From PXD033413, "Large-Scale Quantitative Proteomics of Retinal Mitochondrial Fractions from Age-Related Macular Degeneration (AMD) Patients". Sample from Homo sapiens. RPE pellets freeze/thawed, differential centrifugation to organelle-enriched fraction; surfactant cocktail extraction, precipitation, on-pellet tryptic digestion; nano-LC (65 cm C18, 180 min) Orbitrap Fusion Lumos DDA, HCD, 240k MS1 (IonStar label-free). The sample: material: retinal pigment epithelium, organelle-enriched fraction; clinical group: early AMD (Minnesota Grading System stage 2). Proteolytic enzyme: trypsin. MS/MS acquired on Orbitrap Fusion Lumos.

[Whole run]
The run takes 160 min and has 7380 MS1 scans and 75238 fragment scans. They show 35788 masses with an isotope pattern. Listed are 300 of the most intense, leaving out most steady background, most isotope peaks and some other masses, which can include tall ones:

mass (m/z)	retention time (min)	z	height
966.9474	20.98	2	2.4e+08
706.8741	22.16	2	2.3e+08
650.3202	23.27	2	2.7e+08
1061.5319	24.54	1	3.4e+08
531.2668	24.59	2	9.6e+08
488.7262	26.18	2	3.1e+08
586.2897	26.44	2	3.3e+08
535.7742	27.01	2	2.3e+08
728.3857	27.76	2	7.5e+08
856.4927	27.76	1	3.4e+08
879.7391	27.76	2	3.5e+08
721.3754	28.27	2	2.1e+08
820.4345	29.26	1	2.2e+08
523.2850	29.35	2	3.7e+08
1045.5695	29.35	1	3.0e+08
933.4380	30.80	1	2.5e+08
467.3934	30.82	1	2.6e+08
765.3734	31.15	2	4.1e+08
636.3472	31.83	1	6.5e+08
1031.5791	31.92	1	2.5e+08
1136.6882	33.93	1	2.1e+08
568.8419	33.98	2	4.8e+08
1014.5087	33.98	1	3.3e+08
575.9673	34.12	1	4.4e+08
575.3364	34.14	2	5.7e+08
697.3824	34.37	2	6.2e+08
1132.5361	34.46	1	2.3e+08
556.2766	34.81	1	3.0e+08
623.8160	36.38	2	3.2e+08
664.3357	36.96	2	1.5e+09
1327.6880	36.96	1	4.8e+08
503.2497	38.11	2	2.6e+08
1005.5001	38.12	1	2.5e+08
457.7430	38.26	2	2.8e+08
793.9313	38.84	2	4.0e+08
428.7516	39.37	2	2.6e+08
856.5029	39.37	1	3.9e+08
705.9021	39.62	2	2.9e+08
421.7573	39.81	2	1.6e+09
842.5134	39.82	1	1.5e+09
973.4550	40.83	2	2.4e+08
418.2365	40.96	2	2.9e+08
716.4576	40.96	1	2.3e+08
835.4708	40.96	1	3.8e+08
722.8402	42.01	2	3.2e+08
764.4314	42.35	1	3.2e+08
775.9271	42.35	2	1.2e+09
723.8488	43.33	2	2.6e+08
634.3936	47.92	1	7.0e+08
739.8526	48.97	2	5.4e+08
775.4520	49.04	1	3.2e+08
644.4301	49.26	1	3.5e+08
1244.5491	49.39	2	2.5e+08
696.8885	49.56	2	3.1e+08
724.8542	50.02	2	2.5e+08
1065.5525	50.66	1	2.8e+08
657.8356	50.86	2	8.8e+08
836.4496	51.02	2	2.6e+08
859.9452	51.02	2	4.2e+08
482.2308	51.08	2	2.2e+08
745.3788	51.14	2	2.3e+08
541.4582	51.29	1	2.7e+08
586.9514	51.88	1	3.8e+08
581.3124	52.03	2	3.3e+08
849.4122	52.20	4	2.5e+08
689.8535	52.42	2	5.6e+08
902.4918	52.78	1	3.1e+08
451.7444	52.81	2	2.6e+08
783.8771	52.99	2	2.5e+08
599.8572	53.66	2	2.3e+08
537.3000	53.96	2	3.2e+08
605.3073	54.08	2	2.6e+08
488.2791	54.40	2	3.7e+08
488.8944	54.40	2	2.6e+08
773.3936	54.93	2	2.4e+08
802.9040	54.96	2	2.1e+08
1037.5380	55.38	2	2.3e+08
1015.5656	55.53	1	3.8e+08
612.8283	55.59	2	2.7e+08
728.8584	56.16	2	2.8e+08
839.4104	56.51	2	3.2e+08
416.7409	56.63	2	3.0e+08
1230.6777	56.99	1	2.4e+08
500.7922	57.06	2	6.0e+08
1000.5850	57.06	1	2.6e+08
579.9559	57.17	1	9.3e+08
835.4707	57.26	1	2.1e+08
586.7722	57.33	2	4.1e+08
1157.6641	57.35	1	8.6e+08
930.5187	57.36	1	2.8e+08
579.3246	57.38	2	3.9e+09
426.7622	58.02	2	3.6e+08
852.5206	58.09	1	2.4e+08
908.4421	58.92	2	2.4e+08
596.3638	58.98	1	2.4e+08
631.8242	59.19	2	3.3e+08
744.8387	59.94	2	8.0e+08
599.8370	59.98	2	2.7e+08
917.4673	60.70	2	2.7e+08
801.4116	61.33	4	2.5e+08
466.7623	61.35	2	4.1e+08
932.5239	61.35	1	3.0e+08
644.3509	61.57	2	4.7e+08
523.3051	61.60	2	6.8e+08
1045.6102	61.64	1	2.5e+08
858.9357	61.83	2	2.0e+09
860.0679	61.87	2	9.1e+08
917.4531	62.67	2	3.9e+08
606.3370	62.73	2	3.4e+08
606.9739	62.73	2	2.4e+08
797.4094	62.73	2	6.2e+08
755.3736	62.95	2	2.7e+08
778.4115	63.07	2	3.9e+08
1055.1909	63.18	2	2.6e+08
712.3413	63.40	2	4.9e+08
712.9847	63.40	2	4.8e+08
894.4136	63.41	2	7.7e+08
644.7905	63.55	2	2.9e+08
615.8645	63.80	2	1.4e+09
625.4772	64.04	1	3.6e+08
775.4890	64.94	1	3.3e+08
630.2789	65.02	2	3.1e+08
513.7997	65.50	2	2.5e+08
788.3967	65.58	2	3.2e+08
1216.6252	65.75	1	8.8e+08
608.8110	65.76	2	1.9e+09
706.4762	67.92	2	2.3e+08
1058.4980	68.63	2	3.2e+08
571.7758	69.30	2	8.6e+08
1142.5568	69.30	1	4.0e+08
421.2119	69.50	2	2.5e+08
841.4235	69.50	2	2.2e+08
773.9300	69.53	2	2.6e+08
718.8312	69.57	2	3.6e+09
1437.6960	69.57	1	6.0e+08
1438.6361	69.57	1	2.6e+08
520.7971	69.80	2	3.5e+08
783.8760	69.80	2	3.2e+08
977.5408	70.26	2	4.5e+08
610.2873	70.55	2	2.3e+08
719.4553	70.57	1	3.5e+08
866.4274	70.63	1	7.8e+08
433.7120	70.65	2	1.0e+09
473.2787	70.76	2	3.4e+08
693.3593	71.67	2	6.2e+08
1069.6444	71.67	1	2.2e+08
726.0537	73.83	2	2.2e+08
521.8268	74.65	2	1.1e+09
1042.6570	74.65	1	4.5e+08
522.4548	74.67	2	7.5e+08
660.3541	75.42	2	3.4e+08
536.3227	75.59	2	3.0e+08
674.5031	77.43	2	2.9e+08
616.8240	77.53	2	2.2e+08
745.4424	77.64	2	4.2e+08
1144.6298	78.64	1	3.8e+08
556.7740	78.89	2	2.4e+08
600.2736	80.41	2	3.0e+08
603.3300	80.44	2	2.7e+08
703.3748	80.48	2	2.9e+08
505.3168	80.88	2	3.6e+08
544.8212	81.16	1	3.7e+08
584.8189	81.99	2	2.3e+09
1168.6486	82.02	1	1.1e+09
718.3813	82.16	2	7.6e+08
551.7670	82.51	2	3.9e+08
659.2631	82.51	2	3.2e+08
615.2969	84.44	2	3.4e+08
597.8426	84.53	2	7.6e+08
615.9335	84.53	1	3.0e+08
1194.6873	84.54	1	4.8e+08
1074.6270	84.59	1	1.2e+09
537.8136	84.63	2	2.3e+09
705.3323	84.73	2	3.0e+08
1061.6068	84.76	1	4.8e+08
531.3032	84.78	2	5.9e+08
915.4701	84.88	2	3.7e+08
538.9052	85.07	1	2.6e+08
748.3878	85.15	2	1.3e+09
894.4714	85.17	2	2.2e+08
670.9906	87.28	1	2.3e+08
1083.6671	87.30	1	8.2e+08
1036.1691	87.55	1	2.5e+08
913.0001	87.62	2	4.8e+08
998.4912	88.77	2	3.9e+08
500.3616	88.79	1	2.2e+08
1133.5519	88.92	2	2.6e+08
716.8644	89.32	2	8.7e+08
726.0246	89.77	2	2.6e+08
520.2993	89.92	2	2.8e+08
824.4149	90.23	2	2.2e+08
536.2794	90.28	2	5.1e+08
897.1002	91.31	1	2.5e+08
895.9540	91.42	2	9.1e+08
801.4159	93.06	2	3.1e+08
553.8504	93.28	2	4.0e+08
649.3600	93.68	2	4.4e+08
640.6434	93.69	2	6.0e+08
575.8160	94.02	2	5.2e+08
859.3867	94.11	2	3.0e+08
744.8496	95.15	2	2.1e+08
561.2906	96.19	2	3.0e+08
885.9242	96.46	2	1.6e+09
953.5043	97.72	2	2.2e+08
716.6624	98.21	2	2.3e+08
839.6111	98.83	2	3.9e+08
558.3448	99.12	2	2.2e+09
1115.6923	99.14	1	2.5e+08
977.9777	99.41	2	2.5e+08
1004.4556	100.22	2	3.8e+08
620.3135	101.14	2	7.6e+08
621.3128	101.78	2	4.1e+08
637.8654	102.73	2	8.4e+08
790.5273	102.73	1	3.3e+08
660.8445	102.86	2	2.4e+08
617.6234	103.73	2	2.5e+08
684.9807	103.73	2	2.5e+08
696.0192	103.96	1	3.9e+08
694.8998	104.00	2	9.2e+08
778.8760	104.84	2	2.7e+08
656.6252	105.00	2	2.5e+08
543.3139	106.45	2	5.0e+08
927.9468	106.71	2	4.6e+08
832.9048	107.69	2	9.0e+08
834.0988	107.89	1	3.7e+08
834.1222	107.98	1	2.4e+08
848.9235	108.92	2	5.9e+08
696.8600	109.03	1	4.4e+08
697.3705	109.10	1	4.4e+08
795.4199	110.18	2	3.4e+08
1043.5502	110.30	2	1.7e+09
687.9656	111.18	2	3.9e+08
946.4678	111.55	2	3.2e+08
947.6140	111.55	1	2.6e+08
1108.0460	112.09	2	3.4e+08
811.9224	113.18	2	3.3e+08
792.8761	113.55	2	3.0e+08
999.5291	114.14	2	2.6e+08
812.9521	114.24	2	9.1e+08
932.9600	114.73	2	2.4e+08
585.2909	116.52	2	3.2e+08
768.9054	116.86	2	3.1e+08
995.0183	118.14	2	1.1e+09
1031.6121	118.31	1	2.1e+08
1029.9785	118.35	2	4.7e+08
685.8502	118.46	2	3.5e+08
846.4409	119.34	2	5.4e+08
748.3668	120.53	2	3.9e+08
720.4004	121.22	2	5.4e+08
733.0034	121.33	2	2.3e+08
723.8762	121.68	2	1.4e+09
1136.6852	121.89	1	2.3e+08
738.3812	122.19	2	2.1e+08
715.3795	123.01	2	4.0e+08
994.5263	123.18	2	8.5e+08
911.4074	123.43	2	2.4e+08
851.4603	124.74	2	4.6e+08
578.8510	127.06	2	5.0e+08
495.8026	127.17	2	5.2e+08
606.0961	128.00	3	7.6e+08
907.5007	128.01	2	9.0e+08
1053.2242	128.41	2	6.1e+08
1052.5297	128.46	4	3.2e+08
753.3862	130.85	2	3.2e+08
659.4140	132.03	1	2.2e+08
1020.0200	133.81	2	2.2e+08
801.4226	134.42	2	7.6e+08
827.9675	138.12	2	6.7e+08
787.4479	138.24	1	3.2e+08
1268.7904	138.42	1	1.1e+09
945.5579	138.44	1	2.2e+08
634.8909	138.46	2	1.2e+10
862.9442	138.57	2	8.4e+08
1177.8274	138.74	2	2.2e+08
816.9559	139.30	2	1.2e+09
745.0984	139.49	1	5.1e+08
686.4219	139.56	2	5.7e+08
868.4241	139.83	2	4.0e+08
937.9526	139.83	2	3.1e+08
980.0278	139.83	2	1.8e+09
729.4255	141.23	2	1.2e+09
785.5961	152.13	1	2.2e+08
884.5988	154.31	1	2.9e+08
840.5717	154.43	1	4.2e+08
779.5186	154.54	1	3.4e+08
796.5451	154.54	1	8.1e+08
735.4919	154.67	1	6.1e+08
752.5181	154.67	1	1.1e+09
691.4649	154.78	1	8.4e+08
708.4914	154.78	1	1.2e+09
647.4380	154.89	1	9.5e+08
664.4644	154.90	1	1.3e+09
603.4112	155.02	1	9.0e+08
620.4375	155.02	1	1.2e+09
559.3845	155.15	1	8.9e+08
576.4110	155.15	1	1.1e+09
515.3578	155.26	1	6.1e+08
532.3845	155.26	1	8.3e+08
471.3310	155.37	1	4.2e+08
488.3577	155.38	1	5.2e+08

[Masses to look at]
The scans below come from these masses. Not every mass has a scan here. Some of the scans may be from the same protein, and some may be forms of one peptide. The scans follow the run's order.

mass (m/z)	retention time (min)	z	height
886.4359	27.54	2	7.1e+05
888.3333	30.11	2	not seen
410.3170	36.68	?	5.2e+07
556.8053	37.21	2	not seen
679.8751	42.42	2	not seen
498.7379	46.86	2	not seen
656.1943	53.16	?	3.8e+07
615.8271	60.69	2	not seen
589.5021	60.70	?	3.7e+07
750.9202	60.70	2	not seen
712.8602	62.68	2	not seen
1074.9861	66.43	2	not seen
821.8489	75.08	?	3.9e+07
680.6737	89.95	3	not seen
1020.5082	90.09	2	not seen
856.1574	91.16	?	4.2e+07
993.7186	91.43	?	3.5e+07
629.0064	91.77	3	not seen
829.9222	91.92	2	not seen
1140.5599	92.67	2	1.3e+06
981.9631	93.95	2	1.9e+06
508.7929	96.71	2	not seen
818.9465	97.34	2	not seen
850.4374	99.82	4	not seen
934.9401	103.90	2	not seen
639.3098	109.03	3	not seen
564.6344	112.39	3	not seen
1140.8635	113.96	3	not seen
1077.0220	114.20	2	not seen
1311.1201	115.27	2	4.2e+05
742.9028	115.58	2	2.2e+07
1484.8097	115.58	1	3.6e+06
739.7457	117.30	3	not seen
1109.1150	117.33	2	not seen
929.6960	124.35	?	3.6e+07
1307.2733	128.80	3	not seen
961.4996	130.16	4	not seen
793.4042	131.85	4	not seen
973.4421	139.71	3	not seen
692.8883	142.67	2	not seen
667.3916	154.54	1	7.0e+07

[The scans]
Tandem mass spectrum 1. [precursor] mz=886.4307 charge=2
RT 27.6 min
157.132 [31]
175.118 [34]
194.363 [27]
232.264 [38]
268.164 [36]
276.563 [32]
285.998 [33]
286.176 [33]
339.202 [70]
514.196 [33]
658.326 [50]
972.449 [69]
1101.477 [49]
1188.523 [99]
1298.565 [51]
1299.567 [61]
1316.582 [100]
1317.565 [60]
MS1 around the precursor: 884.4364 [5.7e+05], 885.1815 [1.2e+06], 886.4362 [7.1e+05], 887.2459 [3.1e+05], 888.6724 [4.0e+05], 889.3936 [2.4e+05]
Explained peaks: y1 +R at 175.118; y8 at 658.326; y11 +QGE at 972.449; y13 +SE at 1188.523; y14 +Q at 1316.582; b3 +ALT at 286.176; y14-H2O at 1298.565; y14-NH3 at 1299.567; b3-H2O at 268.164; b4-H2O at 339.202; a2 at 157.132
Plausible peptides:
  ALTAVQSEQGEAGGGGSPR, probability 0.90

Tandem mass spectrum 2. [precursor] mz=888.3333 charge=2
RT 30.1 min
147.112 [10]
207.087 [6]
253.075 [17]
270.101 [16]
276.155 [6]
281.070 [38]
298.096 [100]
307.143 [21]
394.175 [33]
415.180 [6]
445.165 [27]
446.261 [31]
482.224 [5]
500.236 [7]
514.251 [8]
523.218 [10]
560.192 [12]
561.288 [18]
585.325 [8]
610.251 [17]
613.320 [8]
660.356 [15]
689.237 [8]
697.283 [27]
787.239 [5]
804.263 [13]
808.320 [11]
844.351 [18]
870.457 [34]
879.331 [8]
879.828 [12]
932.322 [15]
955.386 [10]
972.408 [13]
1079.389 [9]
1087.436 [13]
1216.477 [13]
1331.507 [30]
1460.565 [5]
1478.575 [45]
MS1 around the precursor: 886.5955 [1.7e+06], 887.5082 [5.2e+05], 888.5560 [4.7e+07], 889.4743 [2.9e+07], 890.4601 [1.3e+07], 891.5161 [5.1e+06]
Explained peaks: y1 +K at 147.112; y2 +C(+57.02) at 307.143; y3 +S at 394.175; y4 +E at 523.218; y5 +S at 610.251; y6 +S at 697.283; y7 +F at 844.351; y8 +Q at 972.408; y9 +D at 1087.436; y10 +E at 1216.477; y11 +D at 1331.507; y12 +F at 1478.575; y13++ +H at 808.320; b2 +C(+57.02)H at 298.096; b3 +F at 445.165; b4 +D at 560.192; b5 +E at 689.237; b6 +D at 804.263; b7 +Q at 932.322; b8 +F at 1079.389; y8-NH3 at 955.386; y12-H2O at 1460.565; a2 at 270.101; precursor-H2O++ at 879.331; precursor-NH3++ at 879.828
Plausible peptides:
  C(+57.02)HFDEDQFSSESC(+57.02)K, probability 0.99

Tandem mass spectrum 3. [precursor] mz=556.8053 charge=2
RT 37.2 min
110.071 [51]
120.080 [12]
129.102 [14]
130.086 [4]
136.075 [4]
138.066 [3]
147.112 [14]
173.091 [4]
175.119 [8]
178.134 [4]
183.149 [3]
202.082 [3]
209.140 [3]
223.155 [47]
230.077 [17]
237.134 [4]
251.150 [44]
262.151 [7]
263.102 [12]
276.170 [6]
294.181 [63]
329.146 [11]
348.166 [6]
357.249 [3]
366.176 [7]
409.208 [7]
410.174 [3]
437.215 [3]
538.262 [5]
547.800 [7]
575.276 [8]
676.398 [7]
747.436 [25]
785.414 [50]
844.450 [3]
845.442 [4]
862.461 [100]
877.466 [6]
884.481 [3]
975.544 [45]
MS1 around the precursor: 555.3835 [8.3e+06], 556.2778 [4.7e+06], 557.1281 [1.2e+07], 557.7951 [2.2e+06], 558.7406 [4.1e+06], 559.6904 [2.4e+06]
Explained peaks: y1 +R at 175.119; y2 +S at 262.151; y6 at 676.398; y7 +A at 747.436; y8 +D at 862.461; y9 +L at 975.544; b2 +HL at 251.150; b3 +D at 366.176; b4 +A at 437.215; b5 +T at 538.262; y8-H2O at 844.450; y8-NH3 at 845.442; b3-H2O at 348.166; a2 at 223.155; precursor-H2O++ at 547.800; internal AT at 173.091; imm H at 110.071
Plausible peptides:
  HLDATTVLSR, probability 0.99

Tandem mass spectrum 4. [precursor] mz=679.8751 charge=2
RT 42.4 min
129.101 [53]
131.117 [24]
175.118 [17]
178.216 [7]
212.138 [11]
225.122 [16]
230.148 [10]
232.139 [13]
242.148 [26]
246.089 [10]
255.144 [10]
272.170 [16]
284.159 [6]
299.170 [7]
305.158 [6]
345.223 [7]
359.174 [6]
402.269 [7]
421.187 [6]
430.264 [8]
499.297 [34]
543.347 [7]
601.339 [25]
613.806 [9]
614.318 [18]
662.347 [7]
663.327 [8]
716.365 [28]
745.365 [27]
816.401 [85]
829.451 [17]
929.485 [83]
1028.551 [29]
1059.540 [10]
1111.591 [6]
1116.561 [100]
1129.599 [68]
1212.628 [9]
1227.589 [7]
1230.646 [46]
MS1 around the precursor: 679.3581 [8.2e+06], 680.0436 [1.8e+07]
Explained peaks: y1 +R at 175.118; y2 +P at 272.170; y4 +QV at 499.297; y5 +D at 614.318; y6 +M at 745.365; y7 +A at 816.401; y8 +L at 929.485; y9 +V at 1028.551; y10 +T at 1129.599; y11 +T at 1230.646; b2 +KT at 230.148; b4 +TV at 430.264; b5 +L at 543.347; y2-NH3 at 255.144; y10-H2O at 1111.591; y11-H2O at 1212.628; b2-H2O at 212.138; a4 at 402.269
Plausible peptides:
  KTTVLAMDQVPR, probability 0.99
Probably mixed in: LQGETLDQQLGR (2+, m/z 679.36): y2 at 232.139; b2 at 242.148; b3 at 299.170; y3 at 345.223; y5 at 601.339; y6 at 716.365; y7 at 829.451; y9 at 1059.540; y10 at 1116.561

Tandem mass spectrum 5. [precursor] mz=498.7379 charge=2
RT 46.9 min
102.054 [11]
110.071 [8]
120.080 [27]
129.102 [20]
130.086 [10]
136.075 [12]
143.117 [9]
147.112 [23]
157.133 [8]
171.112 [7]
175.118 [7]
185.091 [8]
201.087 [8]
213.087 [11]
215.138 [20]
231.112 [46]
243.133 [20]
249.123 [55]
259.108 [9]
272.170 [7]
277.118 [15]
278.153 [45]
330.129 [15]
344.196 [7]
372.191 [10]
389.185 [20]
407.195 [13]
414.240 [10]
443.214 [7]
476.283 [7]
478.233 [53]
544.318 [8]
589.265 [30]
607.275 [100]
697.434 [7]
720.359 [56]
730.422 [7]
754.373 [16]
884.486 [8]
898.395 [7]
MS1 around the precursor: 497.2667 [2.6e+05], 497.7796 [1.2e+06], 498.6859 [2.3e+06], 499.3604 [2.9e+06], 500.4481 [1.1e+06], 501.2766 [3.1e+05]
Explained peaks: y1 +K at 147.112; y2 +M at 278.153; y3 +E at 407.195; y4 +A at 478.233; y5 +E at 607.275; y6 +I at 720.359; b2 +EF at 277.118; y1-H2O at 129.102; y1-NH3 at 130.086; y3-H2O at 389.185; y5-H2O at 589.265; b2-H2O at 259.108; b3-H2O at 372.191; a1 at 102.054; a2 at 249.123; internal EA at 201.087; internal IE-CO at 215.138; internal IE at 243.133; internal EAE at 330.129; internal IEAE at 443.214; imm F at 120.080
Plausible peptides:
  EFIEAEMK, probability 0.99

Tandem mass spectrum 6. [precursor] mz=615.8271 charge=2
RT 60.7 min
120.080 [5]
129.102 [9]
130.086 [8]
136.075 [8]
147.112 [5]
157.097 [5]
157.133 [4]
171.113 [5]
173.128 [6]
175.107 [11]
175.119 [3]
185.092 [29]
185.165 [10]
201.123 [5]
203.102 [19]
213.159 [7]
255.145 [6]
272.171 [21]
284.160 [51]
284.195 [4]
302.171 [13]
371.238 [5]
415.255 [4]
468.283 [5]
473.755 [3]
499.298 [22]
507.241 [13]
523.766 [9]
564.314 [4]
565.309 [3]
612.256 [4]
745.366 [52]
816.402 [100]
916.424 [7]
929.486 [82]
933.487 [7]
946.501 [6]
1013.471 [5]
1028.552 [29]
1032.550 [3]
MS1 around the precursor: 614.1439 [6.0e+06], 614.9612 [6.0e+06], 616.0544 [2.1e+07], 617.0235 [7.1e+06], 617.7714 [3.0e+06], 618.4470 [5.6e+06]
Against scan 4, the neutral mass is about 128.10 Da lighter. Shared peaks include that scan's y1, y2, y4, y6, y7, y8 and y9. Moved by the same mass: that scan's b4 to 302.171 (b3 here), b5 to 415.255 (b4 here).
Explained peaks: y1 +R at 175.119; y2 +P at 272.171; y3 +V at 371.238; y4 +Q at 499.298; y6 +MD at 745.366; y7 +A at 816.402; y8 +L at 929.486; y9 +V at 1028.552; y10++ +T at 565.309; b2 +TT at 203.102; b3 +V at 302.171; b4 +L at 415.255; y2-NH3 at 255.145; b2-H2O at 185.092; b3-H2O at 284.160; b5-H2O at 468.283; a2 at 175.107; internal TV-CO at 173.128; internal VL-CO at 185.165; internal TV at 201.123; internal VL at 213.159; internal VLA at 284.195
Plausible peptides:
  TTVLAMDQVPR, probability 0.99

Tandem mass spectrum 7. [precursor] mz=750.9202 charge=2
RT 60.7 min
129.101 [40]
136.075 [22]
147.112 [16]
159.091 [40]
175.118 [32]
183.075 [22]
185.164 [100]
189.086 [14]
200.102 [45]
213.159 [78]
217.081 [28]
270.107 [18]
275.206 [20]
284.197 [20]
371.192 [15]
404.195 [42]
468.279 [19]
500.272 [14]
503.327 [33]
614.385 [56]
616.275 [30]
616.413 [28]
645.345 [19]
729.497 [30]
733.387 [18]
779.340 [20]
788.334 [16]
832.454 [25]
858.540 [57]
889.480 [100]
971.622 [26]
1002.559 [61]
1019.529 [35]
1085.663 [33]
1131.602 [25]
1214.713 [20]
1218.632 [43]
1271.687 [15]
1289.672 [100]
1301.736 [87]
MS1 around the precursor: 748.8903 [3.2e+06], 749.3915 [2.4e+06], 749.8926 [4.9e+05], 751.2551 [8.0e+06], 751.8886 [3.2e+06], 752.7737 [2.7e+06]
Explained peaks: y1 +R at 175.118; y4 +SLK at 503.327; y5 +L at 616.413; y6 +L at 729.497; y7 +E at 858.540; y8 +L at 971.622; y9 +N at 1085.663; y10 +E at 1214.713; y11 +S at 1301.736; b2 +AQ at 200.102; b2-NH3 at 183.075; b3-NH3 at 270.107
Plausible peptides:
  AQSENLELLSLKR, probability 0.99

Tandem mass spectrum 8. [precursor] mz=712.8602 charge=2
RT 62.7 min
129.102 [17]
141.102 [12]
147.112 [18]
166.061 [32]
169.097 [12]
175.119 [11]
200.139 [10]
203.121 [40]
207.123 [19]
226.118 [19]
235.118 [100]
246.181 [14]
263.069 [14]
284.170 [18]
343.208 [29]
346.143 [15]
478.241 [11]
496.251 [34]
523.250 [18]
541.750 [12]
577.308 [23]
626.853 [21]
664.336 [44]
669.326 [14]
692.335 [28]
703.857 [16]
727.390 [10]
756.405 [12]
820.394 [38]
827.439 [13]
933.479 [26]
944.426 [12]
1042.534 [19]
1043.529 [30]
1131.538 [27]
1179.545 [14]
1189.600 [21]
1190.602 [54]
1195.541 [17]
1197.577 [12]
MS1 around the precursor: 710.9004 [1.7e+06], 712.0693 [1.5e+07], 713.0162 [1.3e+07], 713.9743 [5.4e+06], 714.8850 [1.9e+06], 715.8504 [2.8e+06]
Explained peaks: y1 +K at 147.112; y9 at 1043.529; y10 +F at 1190.602; y11++ +H at 664.336; b2 +PH at 235.118; y1-H2O at 129.102; a2 at 207.123; precursor-H2O++ at 703.857
Plausible peptides:
  PHFQVVNEETPK, probability 0.70
  anything else, probability 0.30

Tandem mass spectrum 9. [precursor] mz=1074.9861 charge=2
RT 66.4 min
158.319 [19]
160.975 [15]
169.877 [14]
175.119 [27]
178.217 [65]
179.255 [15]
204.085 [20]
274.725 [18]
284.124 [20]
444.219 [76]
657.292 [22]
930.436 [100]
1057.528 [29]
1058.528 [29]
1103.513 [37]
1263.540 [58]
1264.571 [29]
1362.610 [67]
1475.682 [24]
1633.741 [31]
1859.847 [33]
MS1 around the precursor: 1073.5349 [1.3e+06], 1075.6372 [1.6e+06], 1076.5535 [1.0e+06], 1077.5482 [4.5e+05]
Explained peaks: y1 +R at 175.119; y4 +PGD at 444.219; y9 at 1103.513; y10 +C(+57.02) at 1263.540; y11 +V at 1362.610; y12 +I at 1475.682; y14 +GT at 1633.741; b17 at 1859.847; b17++ at 930.436; internal PEG at 284.124
Plausible peptides:
  GTMPEGTIVC(+57.02)C(+57.02)LEEKPGDR, probability 0.90

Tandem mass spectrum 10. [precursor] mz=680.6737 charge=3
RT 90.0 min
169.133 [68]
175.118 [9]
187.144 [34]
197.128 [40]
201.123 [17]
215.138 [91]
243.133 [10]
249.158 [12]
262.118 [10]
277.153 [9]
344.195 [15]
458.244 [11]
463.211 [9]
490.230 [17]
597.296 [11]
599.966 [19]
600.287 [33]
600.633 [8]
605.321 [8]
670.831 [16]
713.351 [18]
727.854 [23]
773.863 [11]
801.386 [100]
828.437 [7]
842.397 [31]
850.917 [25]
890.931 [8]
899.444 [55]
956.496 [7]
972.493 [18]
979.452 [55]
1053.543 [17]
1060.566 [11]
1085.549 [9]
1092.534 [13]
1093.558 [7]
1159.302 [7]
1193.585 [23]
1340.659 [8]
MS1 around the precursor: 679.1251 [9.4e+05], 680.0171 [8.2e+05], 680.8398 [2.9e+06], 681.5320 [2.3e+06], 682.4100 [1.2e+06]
Explained peaks: y1 +R at 175.118; y3 +C(+57.02)Q at 463.211; y5 +IH at 713.351; y6 +E at 842.397; y7 +H at 979.452; y7++ at 490.230; y8 +I at 1092.534; y9 +T at 1193.585; y9++ at 597.296; y10 +F at 1340.659; y10++ at 670.831; y11++ +N at 727.854; y12++ +F at 801.386; y13++ +V at 850.917; y14++ +P at 899.444; y14+++ at 599.966; b2 +EI at 243.133; y14-NH3++ at 890.931; a2 at 215.138; internal PV-CO at 169.133; internal PV at 197.128; internal FN at 262.118; internal PVF at 344.195
Plausible peptides:
  EIPVFNFTIHEIHC(+57.02)QR, probability 0.99

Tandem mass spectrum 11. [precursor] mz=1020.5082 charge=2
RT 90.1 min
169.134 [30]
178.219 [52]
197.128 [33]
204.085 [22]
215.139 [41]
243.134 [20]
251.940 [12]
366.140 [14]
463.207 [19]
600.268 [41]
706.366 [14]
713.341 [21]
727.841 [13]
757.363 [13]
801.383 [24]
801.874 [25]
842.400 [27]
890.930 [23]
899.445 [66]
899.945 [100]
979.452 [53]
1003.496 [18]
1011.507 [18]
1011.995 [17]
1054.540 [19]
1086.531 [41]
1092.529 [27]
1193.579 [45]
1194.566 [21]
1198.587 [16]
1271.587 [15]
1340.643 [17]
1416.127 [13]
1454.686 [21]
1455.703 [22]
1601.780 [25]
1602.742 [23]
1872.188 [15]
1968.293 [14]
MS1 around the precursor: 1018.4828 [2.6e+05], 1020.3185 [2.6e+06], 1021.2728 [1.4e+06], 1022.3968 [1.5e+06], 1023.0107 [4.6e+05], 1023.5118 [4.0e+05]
Same neutral mass as scan 10, at another charge and at about the same time. Recurring here: scan 10's y6, y7, y8, y9, y10, y11++, y12++ and y14++.
Explained peaks: y3 +C(+57.02)QR at 463.207; y4 +H at 600.268; y5 +I at 713.341; y6 +E at 842.400; y7 +H at 979.452; y8 +I at 1092.529; y9 +T at 1193.579; y10 +F at 1340.643; y11 +N at 1454.686; y11++ at 727.841; y12 +F at 1601.780; y12++ at 801.383; y14++ +PV at 899.445; b2 +EI at 243.134; y14-NH3++ at 890.930; a2 at 215.139; precursor-H2O++ at 1011.507; precursor-NH3++ at 1011.995; internal PV-CO at 169.134; internal PV at 197.128; y14++ isotope at 899.945
Plausible peptides:
  EIPVFNFTIHEIHC(+57.02)QR, probability 0.99

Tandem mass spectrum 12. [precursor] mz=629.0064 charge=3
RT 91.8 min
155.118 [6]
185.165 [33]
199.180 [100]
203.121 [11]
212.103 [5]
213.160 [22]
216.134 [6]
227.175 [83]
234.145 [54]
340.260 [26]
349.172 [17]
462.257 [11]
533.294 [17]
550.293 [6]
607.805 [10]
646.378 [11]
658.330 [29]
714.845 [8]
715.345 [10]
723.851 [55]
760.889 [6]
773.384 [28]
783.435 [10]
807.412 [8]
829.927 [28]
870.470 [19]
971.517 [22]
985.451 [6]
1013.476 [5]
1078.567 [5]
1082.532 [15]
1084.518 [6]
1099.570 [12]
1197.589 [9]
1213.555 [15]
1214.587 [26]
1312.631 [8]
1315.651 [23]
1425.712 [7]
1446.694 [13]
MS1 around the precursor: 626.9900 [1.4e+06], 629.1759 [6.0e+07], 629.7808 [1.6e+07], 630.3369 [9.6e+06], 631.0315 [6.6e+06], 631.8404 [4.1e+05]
Explained peaks: y2 +SK at 234.145; y3 +D at 349.172; y4 +L at 462.257; y5 +A at 533.294; y6 +L at 646.378; y7 +H at 783.435; y8 +S at 870.470; y9 +T at 971.517; y10 +Q at 1099.570; y10++ at 550.293; y11++ +D at 607.805; y12 +T at 1315.651; y12++ at 658.330; y13 +M at 1446.694; y13++ at 723.851; y14++ +V at 773.384; y15++ +L at 829.927; b2 +LL at 227.175; b3 +L at 340.260; y2-H2O at 216.134; y13-H2O++ at 714.845; a2 at 199.180; internal LV-CO at 185.165; internal LV at 213.160; y13-H2O++ isotope at 715.345
Plausible peptides:
  LLLVMTDQTSHLALDSK, probability 0.99

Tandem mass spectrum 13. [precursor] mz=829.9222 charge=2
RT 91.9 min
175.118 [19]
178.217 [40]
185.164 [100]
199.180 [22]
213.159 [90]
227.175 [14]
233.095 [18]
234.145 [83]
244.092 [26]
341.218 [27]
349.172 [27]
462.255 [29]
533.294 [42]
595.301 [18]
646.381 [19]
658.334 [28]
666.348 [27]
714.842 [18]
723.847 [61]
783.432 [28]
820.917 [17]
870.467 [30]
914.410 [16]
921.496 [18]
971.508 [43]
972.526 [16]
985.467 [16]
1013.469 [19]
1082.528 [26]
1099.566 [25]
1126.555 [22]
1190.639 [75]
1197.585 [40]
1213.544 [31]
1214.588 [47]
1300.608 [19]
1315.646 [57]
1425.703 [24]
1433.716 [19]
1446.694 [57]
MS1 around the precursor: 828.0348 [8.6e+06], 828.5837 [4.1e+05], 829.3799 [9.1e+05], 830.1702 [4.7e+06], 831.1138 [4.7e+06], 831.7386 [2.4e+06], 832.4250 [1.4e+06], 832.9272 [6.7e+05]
Compared with scan 12, the neutral mass is about 226.17 Da lighter. Shared peaks include that scan's y7, y8, y9, y10, y12, y12++, y13 and y13++.
Explained peaks: y2 +SK at 234.145; y3 +D at 349.172; y4 +L at 462.255; y5 +A at 533.294; y6 +L at 646.381; y7 +H at 783.432; y8 +S at 870.467; y9 +T at 971.508; y10 +Q at 1099.566; y11 +D at 1214.588; y12 +T at 1315.646; y12++ at 658.334; y13 +M at 1446.694; y13++ at 723.847; b2 +LV at 213.159; b9 at 1013.469; b10 +L at 1126.555; b11 +A at 1197.585; b13 +LD at 1425.703; y13-H2O++ at 714.842; a2 at 185.164; precursor-H2O++ at 820.917; internal MT at 233.095; internal DQ at 244.092
Plausible peptides:
  LVMTDQTSHLALDSK, probability 0.99

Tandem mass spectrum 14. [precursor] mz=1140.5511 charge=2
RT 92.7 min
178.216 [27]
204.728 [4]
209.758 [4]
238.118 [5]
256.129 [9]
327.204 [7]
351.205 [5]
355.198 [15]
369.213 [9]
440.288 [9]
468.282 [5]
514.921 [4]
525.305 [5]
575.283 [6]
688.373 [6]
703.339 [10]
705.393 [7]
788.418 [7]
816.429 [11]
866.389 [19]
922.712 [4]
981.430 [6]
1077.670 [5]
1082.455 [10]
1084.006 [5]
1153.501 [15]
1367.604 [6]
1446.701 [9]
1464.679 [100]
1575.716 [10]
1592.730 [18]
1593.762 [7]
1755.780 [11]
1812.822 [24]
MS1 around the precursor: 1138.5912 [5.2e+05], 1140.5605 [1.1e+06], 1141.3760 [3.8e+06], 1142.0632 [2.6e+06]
Explained peaks: y7 at 866.389; y8 +D at 981.430; y9 +T at 1082.455; y10 +A at 1153.501; y12 +TL at 1367.604; y13 +P at 1464.679; y14 +Q at 1592.730; y15 +Y at 1755.780; y16 +G at 1812.822; y20++ at 1084.006; b4 at 369.213; b5 +V at 468.282; b6 +G at 525.305; b7 +Y at 688.373; b8 +Q at 816.429; y14-NH3 at 1575.716; b4-H2O at 351.205; a5 at 440.288; internal PSA-H2O at 238.118; internal PSA at 256.129; internal PSAV at 355.198; internal PSAVGY at 575.283
Plausible peptides:
  IPSAVGYQPTLATDMGTMQE(+14.02)R, probability 0.60
  IPSAVGYQPTLATDMGTMQER(+14.02), probability 0.20
  anything else, probability 0.20

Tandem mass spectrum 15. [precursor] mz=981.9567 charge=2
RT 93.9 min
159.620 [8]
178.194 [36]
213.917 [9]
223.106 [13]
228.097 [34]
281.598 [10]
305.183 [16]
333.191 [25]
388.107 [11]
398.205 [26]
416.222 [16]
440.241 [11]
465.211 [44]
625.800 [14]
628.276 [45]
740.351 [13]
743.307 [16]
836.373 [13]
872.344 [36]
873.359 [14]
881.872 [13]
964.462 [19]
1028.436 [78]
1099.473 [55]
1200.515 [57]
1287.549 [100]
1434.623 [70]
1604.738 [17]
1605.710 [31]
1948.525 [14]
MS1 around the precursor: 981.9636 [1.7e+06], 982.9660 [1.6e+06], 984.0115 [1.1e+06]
Explained peaks: y3 +ASK at 305.183; y4 +C(+57.02) at 465.211; y5 +Y at 628.276; y6 +D at 743.307; y7 +E at 872.344; y9 +GV at 1028.436; y10 +A at 1099.473; y11 +T at 1200.515; y12 +S at 1287.549; y13 +F at 1434.623; y15 +GL at 1604.738; b5 at 416.222; b3-H2O at 228.097; b5-H2O at 398.205
Plausible peptides:
  ASSLGLFSTAGVEDYC(+57.02)ASK, probability 0.99

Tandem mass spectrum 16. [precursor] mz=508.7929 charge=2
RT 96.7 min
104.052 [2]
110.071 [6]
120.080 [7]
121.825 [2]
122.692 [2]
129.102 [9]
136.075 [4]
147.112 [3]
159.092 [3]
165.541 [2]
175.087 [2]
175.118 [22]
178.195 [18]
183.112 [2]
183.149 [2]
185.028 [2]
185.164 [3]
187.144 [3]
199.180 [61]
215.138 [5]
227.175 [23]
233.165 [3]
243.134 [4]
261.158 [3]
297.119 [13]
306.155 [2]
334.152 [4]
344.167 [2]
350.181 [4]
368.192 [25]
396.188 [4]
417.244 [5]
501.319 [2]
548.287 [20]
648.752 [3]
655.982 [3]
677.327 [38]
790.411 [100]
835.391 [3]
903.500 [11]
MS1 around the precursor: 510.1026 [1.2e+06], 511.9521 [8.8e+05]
Explained peaks: y1 +R at 175.118; y3 +LE at 417.244; y4 +M at 548.287; y5 +E at 677.327; y6 +I at 790.411; y7 +I at 903.500; b2 +LI at 227.175; a2 at 199.180; internal IE-CO at 215.138; internal IE at 243.134; imm M at 104.052
Plausible peptides:
  LIIEMLER, probability 0.99

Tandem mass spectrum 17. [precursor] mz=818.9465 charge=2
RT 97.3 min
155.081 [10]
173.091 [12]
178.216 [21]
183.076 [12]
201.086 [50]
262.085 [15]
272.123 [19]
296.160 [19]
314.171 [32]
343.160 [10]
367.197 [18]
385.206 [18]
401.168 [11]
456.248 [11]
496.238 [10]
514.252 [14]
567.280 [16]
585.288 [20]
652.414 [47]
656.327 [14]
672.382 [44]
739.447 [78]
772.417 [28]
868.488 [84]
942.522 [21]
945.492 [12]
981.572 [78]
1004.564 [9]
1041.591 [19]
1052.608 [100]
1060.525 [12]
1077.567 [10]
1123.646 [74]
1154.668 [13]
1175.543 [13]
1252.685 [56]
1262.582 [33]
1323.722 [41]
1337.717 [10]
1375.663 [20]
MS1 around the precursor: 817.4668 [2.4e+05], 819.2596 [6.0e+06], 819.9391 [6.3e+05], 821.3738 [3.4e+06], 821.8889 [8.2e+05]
Explained peaks: y6 at 652.414; y7 +S at 739.447; y8 +E at 868.488; y9 +L at 981.572; y10 +A at 1052.608; y11 +A at 1123.646; y12 +E at 1252.685; y13 +A at 1323.722; b2 +EA at 201.086; b3 +L at 314.171; b4 +A at 385.206; b5 +E at 514.252; b6 +A at 585.288; b7 +A at 656.327; b2-H2O at 183.076; b3-H2O at 296.160; b4-H2O at 367.197; b5-H2O at 496.238; b6-H2O at 567.280; a2 at 173.091; internal AEA at 272.123; internal AEAA at 343.160
Plausible peptides:
  EALAEAALESPRPALV, probability 0.99

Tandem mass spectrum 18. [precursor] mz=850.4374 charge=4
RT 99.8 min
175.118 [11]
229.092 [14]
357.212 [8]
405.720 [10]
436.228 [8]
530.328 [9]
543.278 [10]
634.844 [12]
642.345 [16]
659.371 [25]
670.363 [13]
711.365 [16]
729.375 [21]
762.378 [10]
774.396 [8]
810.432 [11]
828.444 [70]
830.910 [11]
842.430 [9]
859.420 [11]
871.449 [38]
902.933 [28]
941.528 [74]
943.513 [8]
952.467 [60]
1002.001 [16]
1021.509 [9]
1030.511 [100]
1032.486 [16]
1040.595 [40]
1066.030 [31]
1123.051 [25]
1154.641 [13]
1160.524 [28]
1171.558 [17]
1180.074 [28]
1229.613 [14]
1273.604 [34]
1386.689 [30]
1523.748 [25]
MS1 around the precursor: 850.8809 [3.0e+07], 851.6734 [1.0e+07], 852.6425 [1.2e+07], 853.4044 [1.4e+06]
Explained peaks: y1 +R at 175.118; y4 +LIE at 530.328; y5 +E at 659.371; y6 +D at 774.396; y7 +P at 871.449; y7++ at 436.228; y9 +EC(+57.02) at 1160.524; y10 +L at 1273.604; y11 +L at 1386.689; y12 +H at 1523.748; y12++ at 762.378; y13++ +H at 830.910; y14++ +G at 859.420; y15++ +S at 902.933; y16++ +V at 952.467; y17++ +V at 1002.001; y18++ +G at 1030.511; y19++ +A at 1066.030; y20++ +N at 1123.051; y21++ +N at 1180.074; y22++ +V at 1229.613; b3 +KEV at 357.212; b5 +GE at 543.278; b6 +V at 642.345; b7 +S at 729.375; b8 +V at 828.444; b9 +L at 941.528; b10 +V at 1040.595; b11 +N at 1154.641; b12++ +N at 634.844; b13++ +A at 670.363; y18-H2O++ at 1021.509; y21-NH3++ at 1171.558; b7-H2O at 711.365; b8-H2O at 810.432; b8-H2O++ at 405.720; internal NN at 229.092
Plausible peptides:
  KEVGEVSVLVNNAGVVSGHHLLEC(+57.02)PDELIER, probability 0.99

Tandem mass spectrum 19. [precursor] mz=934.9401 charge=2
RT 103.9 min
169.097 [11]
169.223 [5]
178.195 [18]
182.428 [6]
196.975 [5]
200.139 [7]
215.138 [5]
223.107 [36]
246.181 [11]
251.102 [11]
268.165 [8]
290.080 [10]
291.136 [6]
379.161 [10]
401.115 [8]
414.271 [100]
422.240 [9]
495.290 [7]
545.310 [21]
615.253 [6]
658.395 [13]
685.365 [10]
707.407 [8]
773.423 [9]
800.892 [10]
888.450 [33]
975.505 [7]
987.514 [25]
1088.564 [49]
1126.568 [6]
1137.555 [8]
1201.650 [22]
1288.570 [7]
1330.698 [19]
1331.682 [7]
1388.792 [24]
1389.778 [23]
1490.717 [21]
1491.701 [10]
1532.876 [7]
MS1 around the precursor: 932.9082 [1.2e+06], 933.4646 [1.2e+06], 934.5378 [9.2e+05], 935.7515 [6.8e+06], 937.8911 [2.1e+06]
Explained peaks: y2 +VK at 246.181; y4 +PA at 414.271; y5 +M at 545.310; y6 +I at 658.395; y7 +D at 773.423; y8 +D at 888.450; y9 +V at 987.514; y10 +T at 1088.564; y11 +L at 1201.650; y12 +E at 1330.698; y13 +C(+57.02) at 1490.717; b2 +SY at 251.102; b3 +Q at 379.161; y14-H2O++ at 800.892; a2 at 223.107; internal PA at 169.097; internal LT at 215.138; internal PAV at 268.165; internal C(+57.02)E at 290.080
Plausible peptides:
  SYQC(+57.02)ELTVDDIMPAVK, probability 0.99

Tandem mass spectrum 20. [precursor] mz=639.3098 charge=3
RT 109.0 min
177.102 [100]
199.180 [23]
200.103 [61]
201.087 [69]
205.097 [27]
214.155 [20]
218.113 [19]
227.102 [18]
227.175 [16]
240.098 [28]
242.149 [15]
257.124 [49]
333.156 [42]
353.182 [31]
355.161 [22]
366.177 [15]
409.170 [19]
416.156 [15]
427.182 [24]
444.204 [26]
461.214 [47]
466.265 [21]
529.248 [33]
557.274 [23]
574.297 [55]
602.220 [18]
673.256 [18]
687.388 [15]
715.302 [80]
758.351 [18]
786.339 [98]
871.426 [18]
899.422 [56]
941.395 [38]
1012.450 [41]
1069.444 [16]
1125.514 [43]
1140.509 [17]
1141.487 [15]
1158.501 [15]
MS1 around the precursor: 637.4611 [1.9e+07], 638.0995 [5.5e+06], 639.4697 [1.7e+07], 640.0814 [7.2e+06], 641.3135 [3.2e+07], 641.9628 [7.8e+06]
Explained peaks: y2 +QA at 218.113; y4 +PE at 444.204; y10 at 1158.501; b2 +GF at 205.097; b3 +Q at 333.156; b4 +Q at 461.214; b5 +I at 574.297; b6 +L at 687.388; y2-H2O at 200.103; y2-NH3 at 201.087; y4-NH3 at 427.182; y10-NH3 at 1141.487; b5-NH3 at 557.274; a2 at 177.102; internal LAG at 242.149; internal PEQ at 355.161; internal DHL at 366.177; internal YDH at 416.156
Plausible peptides:
  GFQQILAGEYDHLPEQA, probability 0.99

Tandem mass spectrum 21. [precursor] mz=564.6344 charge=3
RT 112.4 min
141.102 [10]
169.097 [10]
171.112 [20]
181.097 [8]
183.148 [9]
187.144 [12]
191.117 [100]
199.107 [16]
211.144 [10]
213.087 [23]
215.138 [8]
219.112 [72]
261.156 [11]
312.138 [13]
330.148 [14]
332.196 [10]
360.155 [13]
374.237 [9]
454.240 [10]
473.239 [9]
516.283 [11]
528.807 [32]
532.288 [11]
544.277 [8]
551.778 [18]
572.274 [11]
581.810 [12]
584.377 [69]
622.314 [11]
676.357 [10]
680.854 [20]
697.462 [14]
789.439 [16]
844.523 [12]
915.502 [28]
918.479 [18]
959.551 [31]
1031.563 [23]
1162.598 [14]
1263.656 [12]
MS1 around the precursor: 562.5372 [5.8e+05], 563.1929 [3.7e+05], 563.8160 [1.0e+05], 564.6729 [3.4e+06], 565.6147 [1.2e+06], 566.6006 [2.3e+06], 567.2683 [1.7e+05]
Explained peaks: y6 at 676.357; y7 +I at 789.439; y8 +E at 918.479; y9 +L at 1031.563; y9++ at 516.283; y10 +M at 1162.598; y10++ at 581.810; y11 +T at 1263.656; y12++ +P at 680.854; y12+++ at 454.240; b2 +AF at 219.112; b3 +L at 332.196; a2 at 191.117; internal PT-CO at 171.112; internal PT-H2O at 181.097; internal LP-CO at 183.148; internal PT at 199.107; internal LP at 211.144; internal PTM-H2O at 312.138; internal PTM at 330.148; internal PTMLE at 572.274
Plausible peptides:
  AFLPTMLEINHGHIV, probability 0.99

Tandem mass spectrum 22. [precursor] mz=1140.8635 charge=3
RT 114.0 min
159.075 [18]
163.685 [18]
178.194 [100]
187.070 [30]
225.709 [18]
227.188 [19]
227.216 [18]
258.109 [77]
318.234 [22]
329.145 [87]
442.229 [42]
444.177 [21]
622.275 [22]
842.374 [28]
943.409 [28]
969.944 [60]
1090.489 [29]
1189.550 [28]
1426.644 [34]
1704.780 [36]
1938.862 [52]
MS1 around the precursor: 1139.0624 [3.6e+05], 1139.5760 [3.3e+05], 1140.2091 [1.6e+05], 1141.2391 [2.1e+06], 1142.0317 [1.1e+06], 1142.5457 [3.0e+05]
Explained peaks: y7 at 842.374; y8 +T at 943.409; y9 +F at 1090.489; y10 +V at 1189.550; y14 at 1704.780; y16 +PH at 1938.862; y16++ at 969.944; b2 +DA at 187.070; b3 +A at 258.109; b4 +A at 329.145; b5 +L at 442.229; a2 at 159.075; internal PHC(+57.02)NL at 622.275
Plausible peptides:
  DAAALQAGNGEEEILPHC(+57.02)NLQVFTYTC(+57.02)DVGK, probability 0.90

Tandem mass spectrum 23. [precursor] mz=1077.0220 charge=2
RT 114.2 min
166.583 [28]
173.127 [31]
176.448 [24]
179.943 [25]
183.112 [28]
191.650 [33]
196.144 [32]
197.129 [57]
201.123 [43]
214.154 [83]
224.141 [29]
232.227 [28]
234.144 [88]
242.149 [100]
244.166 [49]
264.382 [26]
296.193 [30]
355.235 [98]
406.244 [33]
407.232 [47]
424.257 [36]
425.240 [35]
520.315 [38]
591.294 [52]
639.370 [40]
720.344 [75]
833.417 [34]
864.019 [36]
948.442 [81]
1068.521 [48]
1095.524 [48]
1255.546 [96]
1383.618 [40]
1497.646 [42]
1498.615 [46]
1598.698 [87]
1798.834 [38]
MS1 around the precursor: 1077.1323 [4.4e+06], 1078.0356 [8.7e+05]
Explained peaks: y2 +SK at 234.144; y5 +EEV at 591.294; y6 +E at 720.344; y7 +I at 833.417; y8 +D at 948.442; y9 +F at 1095.524; y10 +C(+57.02) at 1255.546; y11 +Q at 1383.618; y12 +N at 1497.646; y13 +T at 1598.698; y15 +SL at 1798.834; b2 +QL at 242.149; b3 +L at 355.235; b2-H2O at 224.141; b4-H2O at 424.257; b4-NH3 at 425.240; b6-NH3 at 639.370; a2 at 214.154; precursor-NH3++ at 1068.521; internal LS-CO at 173.127; internal LS-H2O at 183.112; internal LS at 201.123
Plausible peptides:
  QLLSLTNQC(+57.02)FDIEEEVSK, probability 0.99

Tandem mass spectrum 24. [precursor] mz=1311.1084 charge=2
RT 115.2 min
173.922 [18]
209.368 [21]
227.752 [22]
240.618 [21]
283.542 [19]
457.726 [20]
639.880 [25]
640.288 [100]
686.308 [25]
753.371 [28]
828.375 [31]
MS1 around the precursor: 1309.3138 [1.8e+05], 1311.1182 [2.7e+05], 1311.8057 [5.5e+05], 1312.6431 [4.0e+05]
Explained peaks: y5 at 640.288; y6 +L at 753.371; b7 at 686.308; b9 +AA at 828.375
Plausible peptides:
  DLEAADAAALQAGNGEEEILPHC(+57.02)NL, probability 0.60
  anything else, probability 0.40

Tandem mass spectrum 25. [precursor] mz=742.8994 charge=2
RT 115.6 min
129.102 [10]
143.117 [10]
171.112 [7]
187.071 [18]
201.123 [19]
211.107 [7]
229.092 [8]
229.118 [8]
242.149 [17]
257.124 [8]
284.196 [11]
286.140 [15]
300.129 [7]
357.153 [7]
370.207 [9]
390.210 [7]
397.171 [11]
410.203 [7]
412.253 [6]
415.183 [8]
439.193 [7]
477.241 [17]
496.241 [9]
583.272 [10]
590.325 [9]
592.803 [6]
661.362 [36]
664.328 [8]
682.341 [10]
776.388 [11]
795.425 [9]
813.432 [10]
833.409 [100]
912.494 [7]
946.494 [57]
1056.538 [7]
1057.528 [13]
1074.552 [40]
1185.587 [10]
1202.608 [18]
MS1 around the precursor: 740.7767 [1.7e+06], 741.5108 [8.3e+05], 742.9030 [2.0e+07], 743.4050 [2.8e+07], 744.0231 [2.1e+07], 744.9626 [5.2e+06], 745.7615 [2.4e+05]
Explained peaks: b2 +EV at 229.118; b3 +G at 286.140; b4 +E at 415.183; b8 at 813.432; b2-H2O at 211.107; b4-H2O at 397.171; b5-H2O at 496.241; b6-H2O at 583.272; b7-H2O at 682.341; b8-H2O at 795.425; a2 at 201.123; internal NNA at 300.129; internal NNAG at 357.153
Plausible peptides:
  EVGEVSVLVNNAGVV, probability 0.90

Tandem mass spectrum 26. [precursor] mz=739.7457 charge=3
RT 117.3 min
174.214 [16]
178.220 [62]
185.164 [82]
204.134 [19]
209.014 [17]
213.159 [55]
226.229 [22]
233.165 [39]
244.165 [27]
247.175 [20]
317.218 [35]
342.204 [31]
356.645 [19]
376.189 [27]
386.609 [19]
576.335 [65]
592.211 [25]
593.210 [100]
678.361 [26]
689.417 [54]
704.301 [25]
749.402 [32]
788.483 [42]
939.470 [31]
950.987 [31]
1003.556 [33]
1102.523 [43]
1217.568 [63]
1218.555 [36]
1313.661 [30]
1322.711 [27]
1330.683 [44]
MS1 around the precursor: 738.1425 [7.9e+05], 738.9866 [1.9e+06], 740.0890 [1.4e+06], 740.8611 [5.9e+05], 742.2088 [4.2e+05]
Explained peaks: y3 +AVK at 317.218; y6 +GTT at 576.335; y7 +L at 689.417; y8 +V at 788.483; y13 at 1322.711; b2 +VL at 213.159; b3 +E at 342.204; b12 at 1330.683; b12-NH3 at 1313.661; a2 at 185.164
Plausible peptides:
  VLEFAVVHNYSAVVLGTTAVK, probability 0.90

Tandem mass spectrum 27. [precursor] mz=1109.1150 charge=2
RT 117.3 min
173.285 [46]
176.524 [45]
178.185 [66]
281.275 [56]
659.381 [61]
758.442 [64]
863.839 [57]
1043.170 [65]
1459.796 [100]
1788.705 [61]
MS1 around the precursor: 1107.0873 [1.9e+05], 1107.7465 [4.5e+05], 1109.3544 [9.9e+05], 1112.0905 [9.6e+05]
Explained peaks: y14 at 1459.796; b6 at 659.381; b7 +V at 758.442
Plausible peptides:
  VLEFAVVHNYSAVVLGTTAVK, probability 0.60
  anything else, probability 0.40

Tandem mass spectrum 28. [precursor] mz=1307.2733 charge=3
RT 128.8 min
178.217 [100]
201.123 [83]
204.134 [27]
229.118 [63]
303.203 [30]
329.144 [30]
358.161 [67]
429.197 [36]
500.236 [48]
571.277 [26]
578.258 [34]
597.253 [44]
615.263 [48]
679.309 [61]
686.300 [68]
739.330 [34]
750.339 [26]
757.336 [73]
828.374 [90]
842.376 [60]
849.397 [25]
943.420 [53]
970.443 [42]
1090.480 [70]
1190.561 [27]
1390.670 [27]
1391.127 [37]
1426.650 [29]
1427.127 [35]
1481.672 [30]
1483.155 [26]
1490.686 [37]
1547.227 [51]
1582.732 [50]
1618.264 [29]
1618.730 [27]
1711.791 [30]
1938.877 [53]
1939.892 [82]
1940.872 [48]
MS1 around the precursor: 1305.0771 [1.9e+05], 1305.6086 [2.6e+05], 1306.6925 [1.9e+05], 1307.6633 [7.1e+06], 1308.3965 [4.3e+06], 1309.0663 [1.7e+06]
Relative to scan 22, this peptide measures about 499.23 Da heavier. Recurring here: scan 22's y7, y8, y9 and y16. Shifted by that mass: scan 22's b2 to 686.300 (b7 here), b3 to 757.336 (b8 here), b4 to 828.374 (b9 here).
Explained peaks: y2 +GK at 204.134; y3 +V at 303.203; y5 +C(+57.02)D at 578.258; y6 +T at 679.309; y7 +Y at 842.376; y8 +T at 943.420; y9 +F at 1090.480; y16 at 1938.877; b2 +DL at 229.118; b3 +E at 358.161; b4 +A at 429.197; b5 +A at 500.236; b6 +D at 615.263; b7 +A at 686.300; b8 +A at 757.336; b9 +A at 828.374; y26-NH3++ at 1481.672; b6-H2O at 597.253; b8-H2O at 739.330; a2 at 201.123; internal AADA at 329.144; internal PHC(+57.02)NLQ at 750.339; y16 isotope at 1939.892
Plausible peptides:
  DLEAADAAALQAGNGEEEILPHC(+57.02)NLQVFTYTC(+57.02)DVGK, probability 0.90

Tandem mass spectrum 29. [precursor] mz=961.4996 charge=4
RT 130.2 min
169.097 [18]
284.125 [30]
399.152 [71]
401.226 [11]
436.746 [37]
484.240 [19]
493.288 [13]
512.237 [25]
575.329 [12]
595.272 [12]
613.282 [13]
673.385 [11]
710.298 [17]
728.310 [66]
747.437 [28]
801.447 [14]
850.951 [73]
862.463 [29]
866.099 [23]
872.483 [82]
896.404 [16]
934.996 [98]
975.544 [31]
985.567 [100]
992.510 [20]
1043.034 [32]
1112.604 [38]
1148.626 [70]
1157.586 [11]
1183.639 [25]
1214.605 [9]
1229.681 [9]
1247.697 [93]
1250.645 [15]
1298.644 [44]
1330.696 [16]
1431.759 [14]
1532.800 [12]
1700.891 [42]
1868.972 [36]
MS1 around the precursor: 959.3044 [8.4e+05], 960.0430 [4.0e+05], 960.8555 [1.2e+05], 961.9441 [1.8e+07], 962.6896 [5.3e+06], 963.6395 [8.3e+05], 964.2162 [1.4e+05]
Against scan 3, the neutral mass is about 2730.37 Da heavier. Recurring here: that scan's y7, y8 and y9.
Explained peaks: y7 at 747.437; y8 +D at 862.463; y9 +L at 975.544; y10 +H at 1112.604; y11 +A at 1183.639; y12 +F at 1330.696; y13 +T at 1431.759; y14 +T at 1532.800; y16 +PA at 1700.891; y16++ at 850.951; y18 +PA at 1868.972; y18++ at 934.996; y19++ +D at 992.510; y20++ +T at 1043.034; y23++ +DDL at 1214.605; y25++ +PA at 1298.644; y25+++ at 866.099; b7 at 673.385; b8 +Q at 801.447; b8++ at 401.226; b9 +A at 872.483; b9++ at 436.746; b10 +I at 985.567; b10++ at 493.288; b11 +Y at 1148.626; b12 +V at 1247.697; b2-NH3 at 169.097; b12-H2O at 1229.681; internal PAD at 284.125; internal PADD at 399.152; internal PADDL at 512.237; internal PADDLT at 613.282
Plausible peptides:
  KGSITSVQAIYVPADDLTDPAPATTFAHLDATTVLSR, probability 0.99

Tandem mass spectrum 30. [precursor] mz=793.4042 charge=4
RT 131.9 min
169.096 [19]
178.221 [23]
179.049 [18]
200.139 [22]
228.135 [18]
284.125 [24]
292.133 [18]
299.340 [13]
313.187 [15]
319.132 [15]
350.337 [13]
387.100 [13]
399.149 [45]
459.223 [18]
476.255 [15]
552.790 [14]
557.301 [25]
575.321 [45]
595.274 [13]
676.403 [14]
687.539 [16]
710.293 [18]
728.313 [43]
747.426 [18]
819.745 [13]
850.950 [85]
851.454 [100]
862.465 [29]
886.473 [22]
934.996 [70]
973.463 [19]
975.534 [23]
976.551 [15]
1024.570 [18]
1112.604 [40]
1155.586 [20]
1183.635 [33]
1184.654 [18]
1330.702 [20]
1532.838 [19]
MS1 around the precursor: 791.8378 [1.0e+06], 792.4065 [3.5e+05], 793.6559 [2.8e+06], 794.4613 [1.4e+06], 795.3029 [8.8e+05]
Against scan 29, this peptide measures about 672.38 Da lighter. Shared peaks include scan 29's y7, y8, y9, y10, y11, y12, y16++ and y18++. Moved by the same mass: scan 29's b10 to 313.187 (b3 here), b11 to 476.255 (b4 here), b12 to 575.321 (b5 here).
Explained peaks: y6 at 676.403; y7 +A at 747.426; y8 +D at 862.465; y9 +L at 975.534; y10 +H at 1112.604; y11 +A at 1183.635; y12 +F at 1330.702; y16++ at 850.950; y17++ +A at 886.473; y18++ +P at 934.996; b3 +QAI at 313.187; b4 +Y at 476.255; b5 +V at 575.321; b9 at 973.463; b4-NH3 at 459.223; b5-H2O at 557.301; internal PA at 169.096; internal PAD at 284.125; internal PADD at 399.149; y16++ isotope at 851.454
Plausible peptides:
  QAIYVPADDLTDPAPATTFAHLDATTVLSR, probability 0.90

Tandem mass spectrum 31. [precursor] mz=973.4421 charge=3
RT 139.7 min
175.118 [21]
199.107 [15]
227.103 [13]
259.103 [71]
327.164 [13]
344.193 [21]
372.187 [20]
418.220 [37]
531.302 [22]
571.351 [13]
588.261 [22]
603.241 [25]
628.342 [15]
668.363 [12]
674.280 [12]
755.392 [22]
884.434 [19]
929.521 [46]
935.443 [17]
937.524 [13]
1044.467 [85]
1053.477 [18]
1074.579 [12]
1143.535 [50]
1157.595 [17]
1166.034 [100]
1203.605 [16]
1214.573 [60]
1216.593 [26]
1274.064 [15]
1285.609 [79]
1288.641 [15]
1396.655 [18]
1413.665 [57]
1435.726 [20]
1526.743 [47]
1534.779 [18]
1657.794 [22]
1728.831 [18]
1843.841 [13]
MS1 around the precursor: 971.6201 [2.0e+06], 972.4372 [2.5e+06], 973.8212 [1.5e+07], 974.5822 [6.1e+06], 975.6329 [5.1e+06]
Explained peaks: y1 +R at 175.118; y3 +GW at 418.220; y4 +I at 531.302; y5 +H at 668.363; y6 +S at 755.392; y7 +E at 884.434; y8 +C(+57.02) at 1044.467; y9 +V at 1143.535; y10 +A at 1214.573; y11 +A at 1285.609; y12 +Q at 1413.665; y13 +L at 1526.743; y14 +M at 1657.794; y15 +A at 1728.831; y16 +D at 1843.841; y21++ at 1166.034; y23++ +DT at 1274.064; b3 +SGN at 259.103; b4 +I at 372.187; b6 +DT at 588.261; a4 at 344.193; internal TP at 199.107; internal PE at 227.103; internal PEGGFD at 603.241
Plausible peptides:
  SGNIDTPEGGFDAMLQAAVC(+57.02)ESHIGWR, probability 0.99

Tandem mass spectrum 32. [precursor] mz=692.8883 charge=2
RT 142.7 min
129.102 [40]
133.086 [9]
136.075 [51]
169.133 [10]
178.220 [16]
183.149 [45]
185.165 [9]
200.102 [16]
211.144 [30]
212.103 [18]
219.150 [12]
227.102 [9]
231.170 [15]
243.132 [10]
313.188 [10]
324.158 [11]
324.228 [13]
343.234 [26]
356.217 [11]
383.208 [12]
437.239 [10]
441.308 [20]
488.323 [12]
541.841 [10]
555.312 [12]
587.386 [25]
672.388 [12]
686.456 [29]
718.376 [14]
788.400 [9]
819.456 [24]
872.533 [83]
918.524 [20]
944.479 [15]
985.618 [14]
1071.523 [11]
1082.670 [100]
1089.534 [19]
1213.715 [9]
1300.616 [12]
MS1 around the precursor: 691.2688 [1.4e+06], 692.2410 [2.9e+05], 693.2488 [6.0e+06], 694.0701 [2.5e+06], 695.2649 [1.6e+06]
Explained peaks: y2 +LV at 231.170; y4 +PL at 441.308; b2 +AQ at 200.102; b3 +L at 313.188; b5 +EL at 555.312; b6 +Y at 718.376; b8 +PE at 944.479; imm Y at 136.075
Plausible peptides:
  AQLELYPEPLLV, probability 0.99

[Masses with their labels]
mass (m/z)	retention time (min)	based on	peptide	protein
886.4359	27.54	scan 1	ALTAVQSEQGEAGGGGSPR	KCNQ4
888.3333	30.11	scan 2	C(+57.02)HFDEDQFSSESC(+57.02)K	ITGB8
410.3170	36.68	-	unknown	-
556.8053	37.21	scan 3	HLDATTVLSR	ATP5F1B
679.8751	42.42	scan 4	KTTVLAMDQVPR	NNT
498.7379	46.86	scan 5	EFIEAEMK	NNT
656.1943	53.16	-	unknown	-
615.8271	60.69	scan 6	TTVLAMDQVPR	NNT
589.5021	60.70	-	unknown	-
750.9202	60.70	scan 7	AQSENLELLSLKR	HYCC1
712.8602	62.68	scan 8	PHFQVVNEETPK (uncertain)	RABGAP1, if the peptide is right
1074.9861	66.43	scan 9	GTMPEGTIVC(+57.02)C(+57.02)LEEKPGDR	RPL8
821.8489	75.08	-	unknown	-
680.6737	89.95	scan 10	EIPVFNFTIHEIHC(+57.02)QR	TRAFD1
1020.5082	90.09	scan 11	EIPVFNFTIHEIHC(+57.02)QR	TRAFD1
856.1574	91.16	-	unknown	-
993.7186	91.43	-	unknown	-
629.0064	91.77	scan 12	LLLVMTDQTSHLALDSK	ITGB8
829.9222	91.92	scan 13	LVMTDQTSHLALDSK	ITGB8
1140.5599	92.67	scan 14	IPSAVGYQPTLATDMGTMQE(+14.02)R (uncertain)	ATP5F1B, if the peptide is right
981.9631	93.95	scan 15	ASSLGLFSTAGVEDYC(+57.02)ASK	RDH10
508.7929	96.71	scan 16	LIIEMLER	MACF1
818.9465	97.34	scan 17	EALAEAALESPRPALV	NHERF1
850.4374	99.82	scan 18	KEVGEVSVLVNNAGVVSGHHLLEC(+57.02)PDELIER	RDH10
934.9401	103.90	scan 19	SYQC(+57.02)ELTVDDIMPAVK	KCNQ4
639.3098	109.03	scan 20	GFQQILAGEYDHLPEQA	ATP5F1B
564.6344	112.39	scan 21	AFLPTMLEINHGHIV	RDH10
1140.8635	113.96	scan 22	DAAALQAGNGEEEILPHC(+57.02)NLQVFTYTC(+57.02)DVGK	RDH10
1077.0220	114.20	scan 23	QLLSLTNQC(+57.02)FDIEEEVSK	TBK1
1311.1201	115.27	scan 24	DLEAADAAALQAGNGEEEILPHC(+57.02)NL (uncertain)	RDH10, if the peptide is right
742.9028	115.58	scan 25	EVGEVSVLVNNAGVV	RDH10
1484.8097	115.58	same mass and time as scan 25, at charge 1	EVGEVSVLVNNAGVV	RDH10
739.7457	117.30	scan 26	VLEFAVVHNYSAVVLGTTAVK	NAT8L
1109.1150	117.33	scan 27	VLEFAVVHNYSAVVLGTTAVK (uncertain)	NAT8L, if the peptide is right
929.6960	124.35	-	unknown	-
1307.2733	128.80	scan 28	DLEAADAAALQAGNGEEEILPHC(+57.02)NLQVFTYTC(+57.02)DVGK	RDH10
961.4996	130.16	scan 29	KGSITSVQAIYVPADDLTDPAPATTFAHLDATTVLSR	ATP5F1B
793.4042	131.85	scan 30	QAIYVPADDLTDPAPATTFAHLDATTVLSR	ATP5F1B
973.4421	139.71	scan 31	SGNIDTPEGGFDAMLQAAVC(+57.02)ESHIGWR	ITGB8
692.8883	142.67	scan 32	AQLELYPEPLLV	HYCC1
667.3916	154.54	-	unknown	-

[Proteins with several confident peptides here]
- Scans 1 and 19: 2 peptides of Potassium voltage-gated channel subfamily KQT member 4 (KCNQ4, P56696). These scans cover residues 25-43 and 516-531 of its 695 residues.
- Scans 2, 12, 13 and 31: 4 peptides of Integrin beta-8 (ITGB8, P26012). These scans cover residues 247-273, 279-295 and 499-512 of its 769 residues.
- Scans 3, 20, 29 and 30: 4 peptides of ATP synthase F(1) complex subunit beta, mitochondrial (ATP5F1B, P06576). These scans cover residues 351-387 and 490-506 of its 529 residues. Scan 14 may belong here too.
- Scans 4, 5 and 6: 3 peptides of NAD(P) transhydrogenase, mitochondrial (NNT, Q13423). These scans cover residues 171-182 and 295-302 of its 1086 residues.
- Scans 7 and 32: 2 peptides of Hyccin (HYCC1, Q9BYI3). These scans cover residues 267-278 and 413-425 of its 521 residues.
- Scans 15, 18, 21, 22, 25 and 28: 6 peptides of Retinol dehydrogenase 10 (RDH10, Q8IZV5). These scans cover residues 86-121, 134-164, 179-193 and 196-214 of its 341 residues. Scan 24 may belong here too.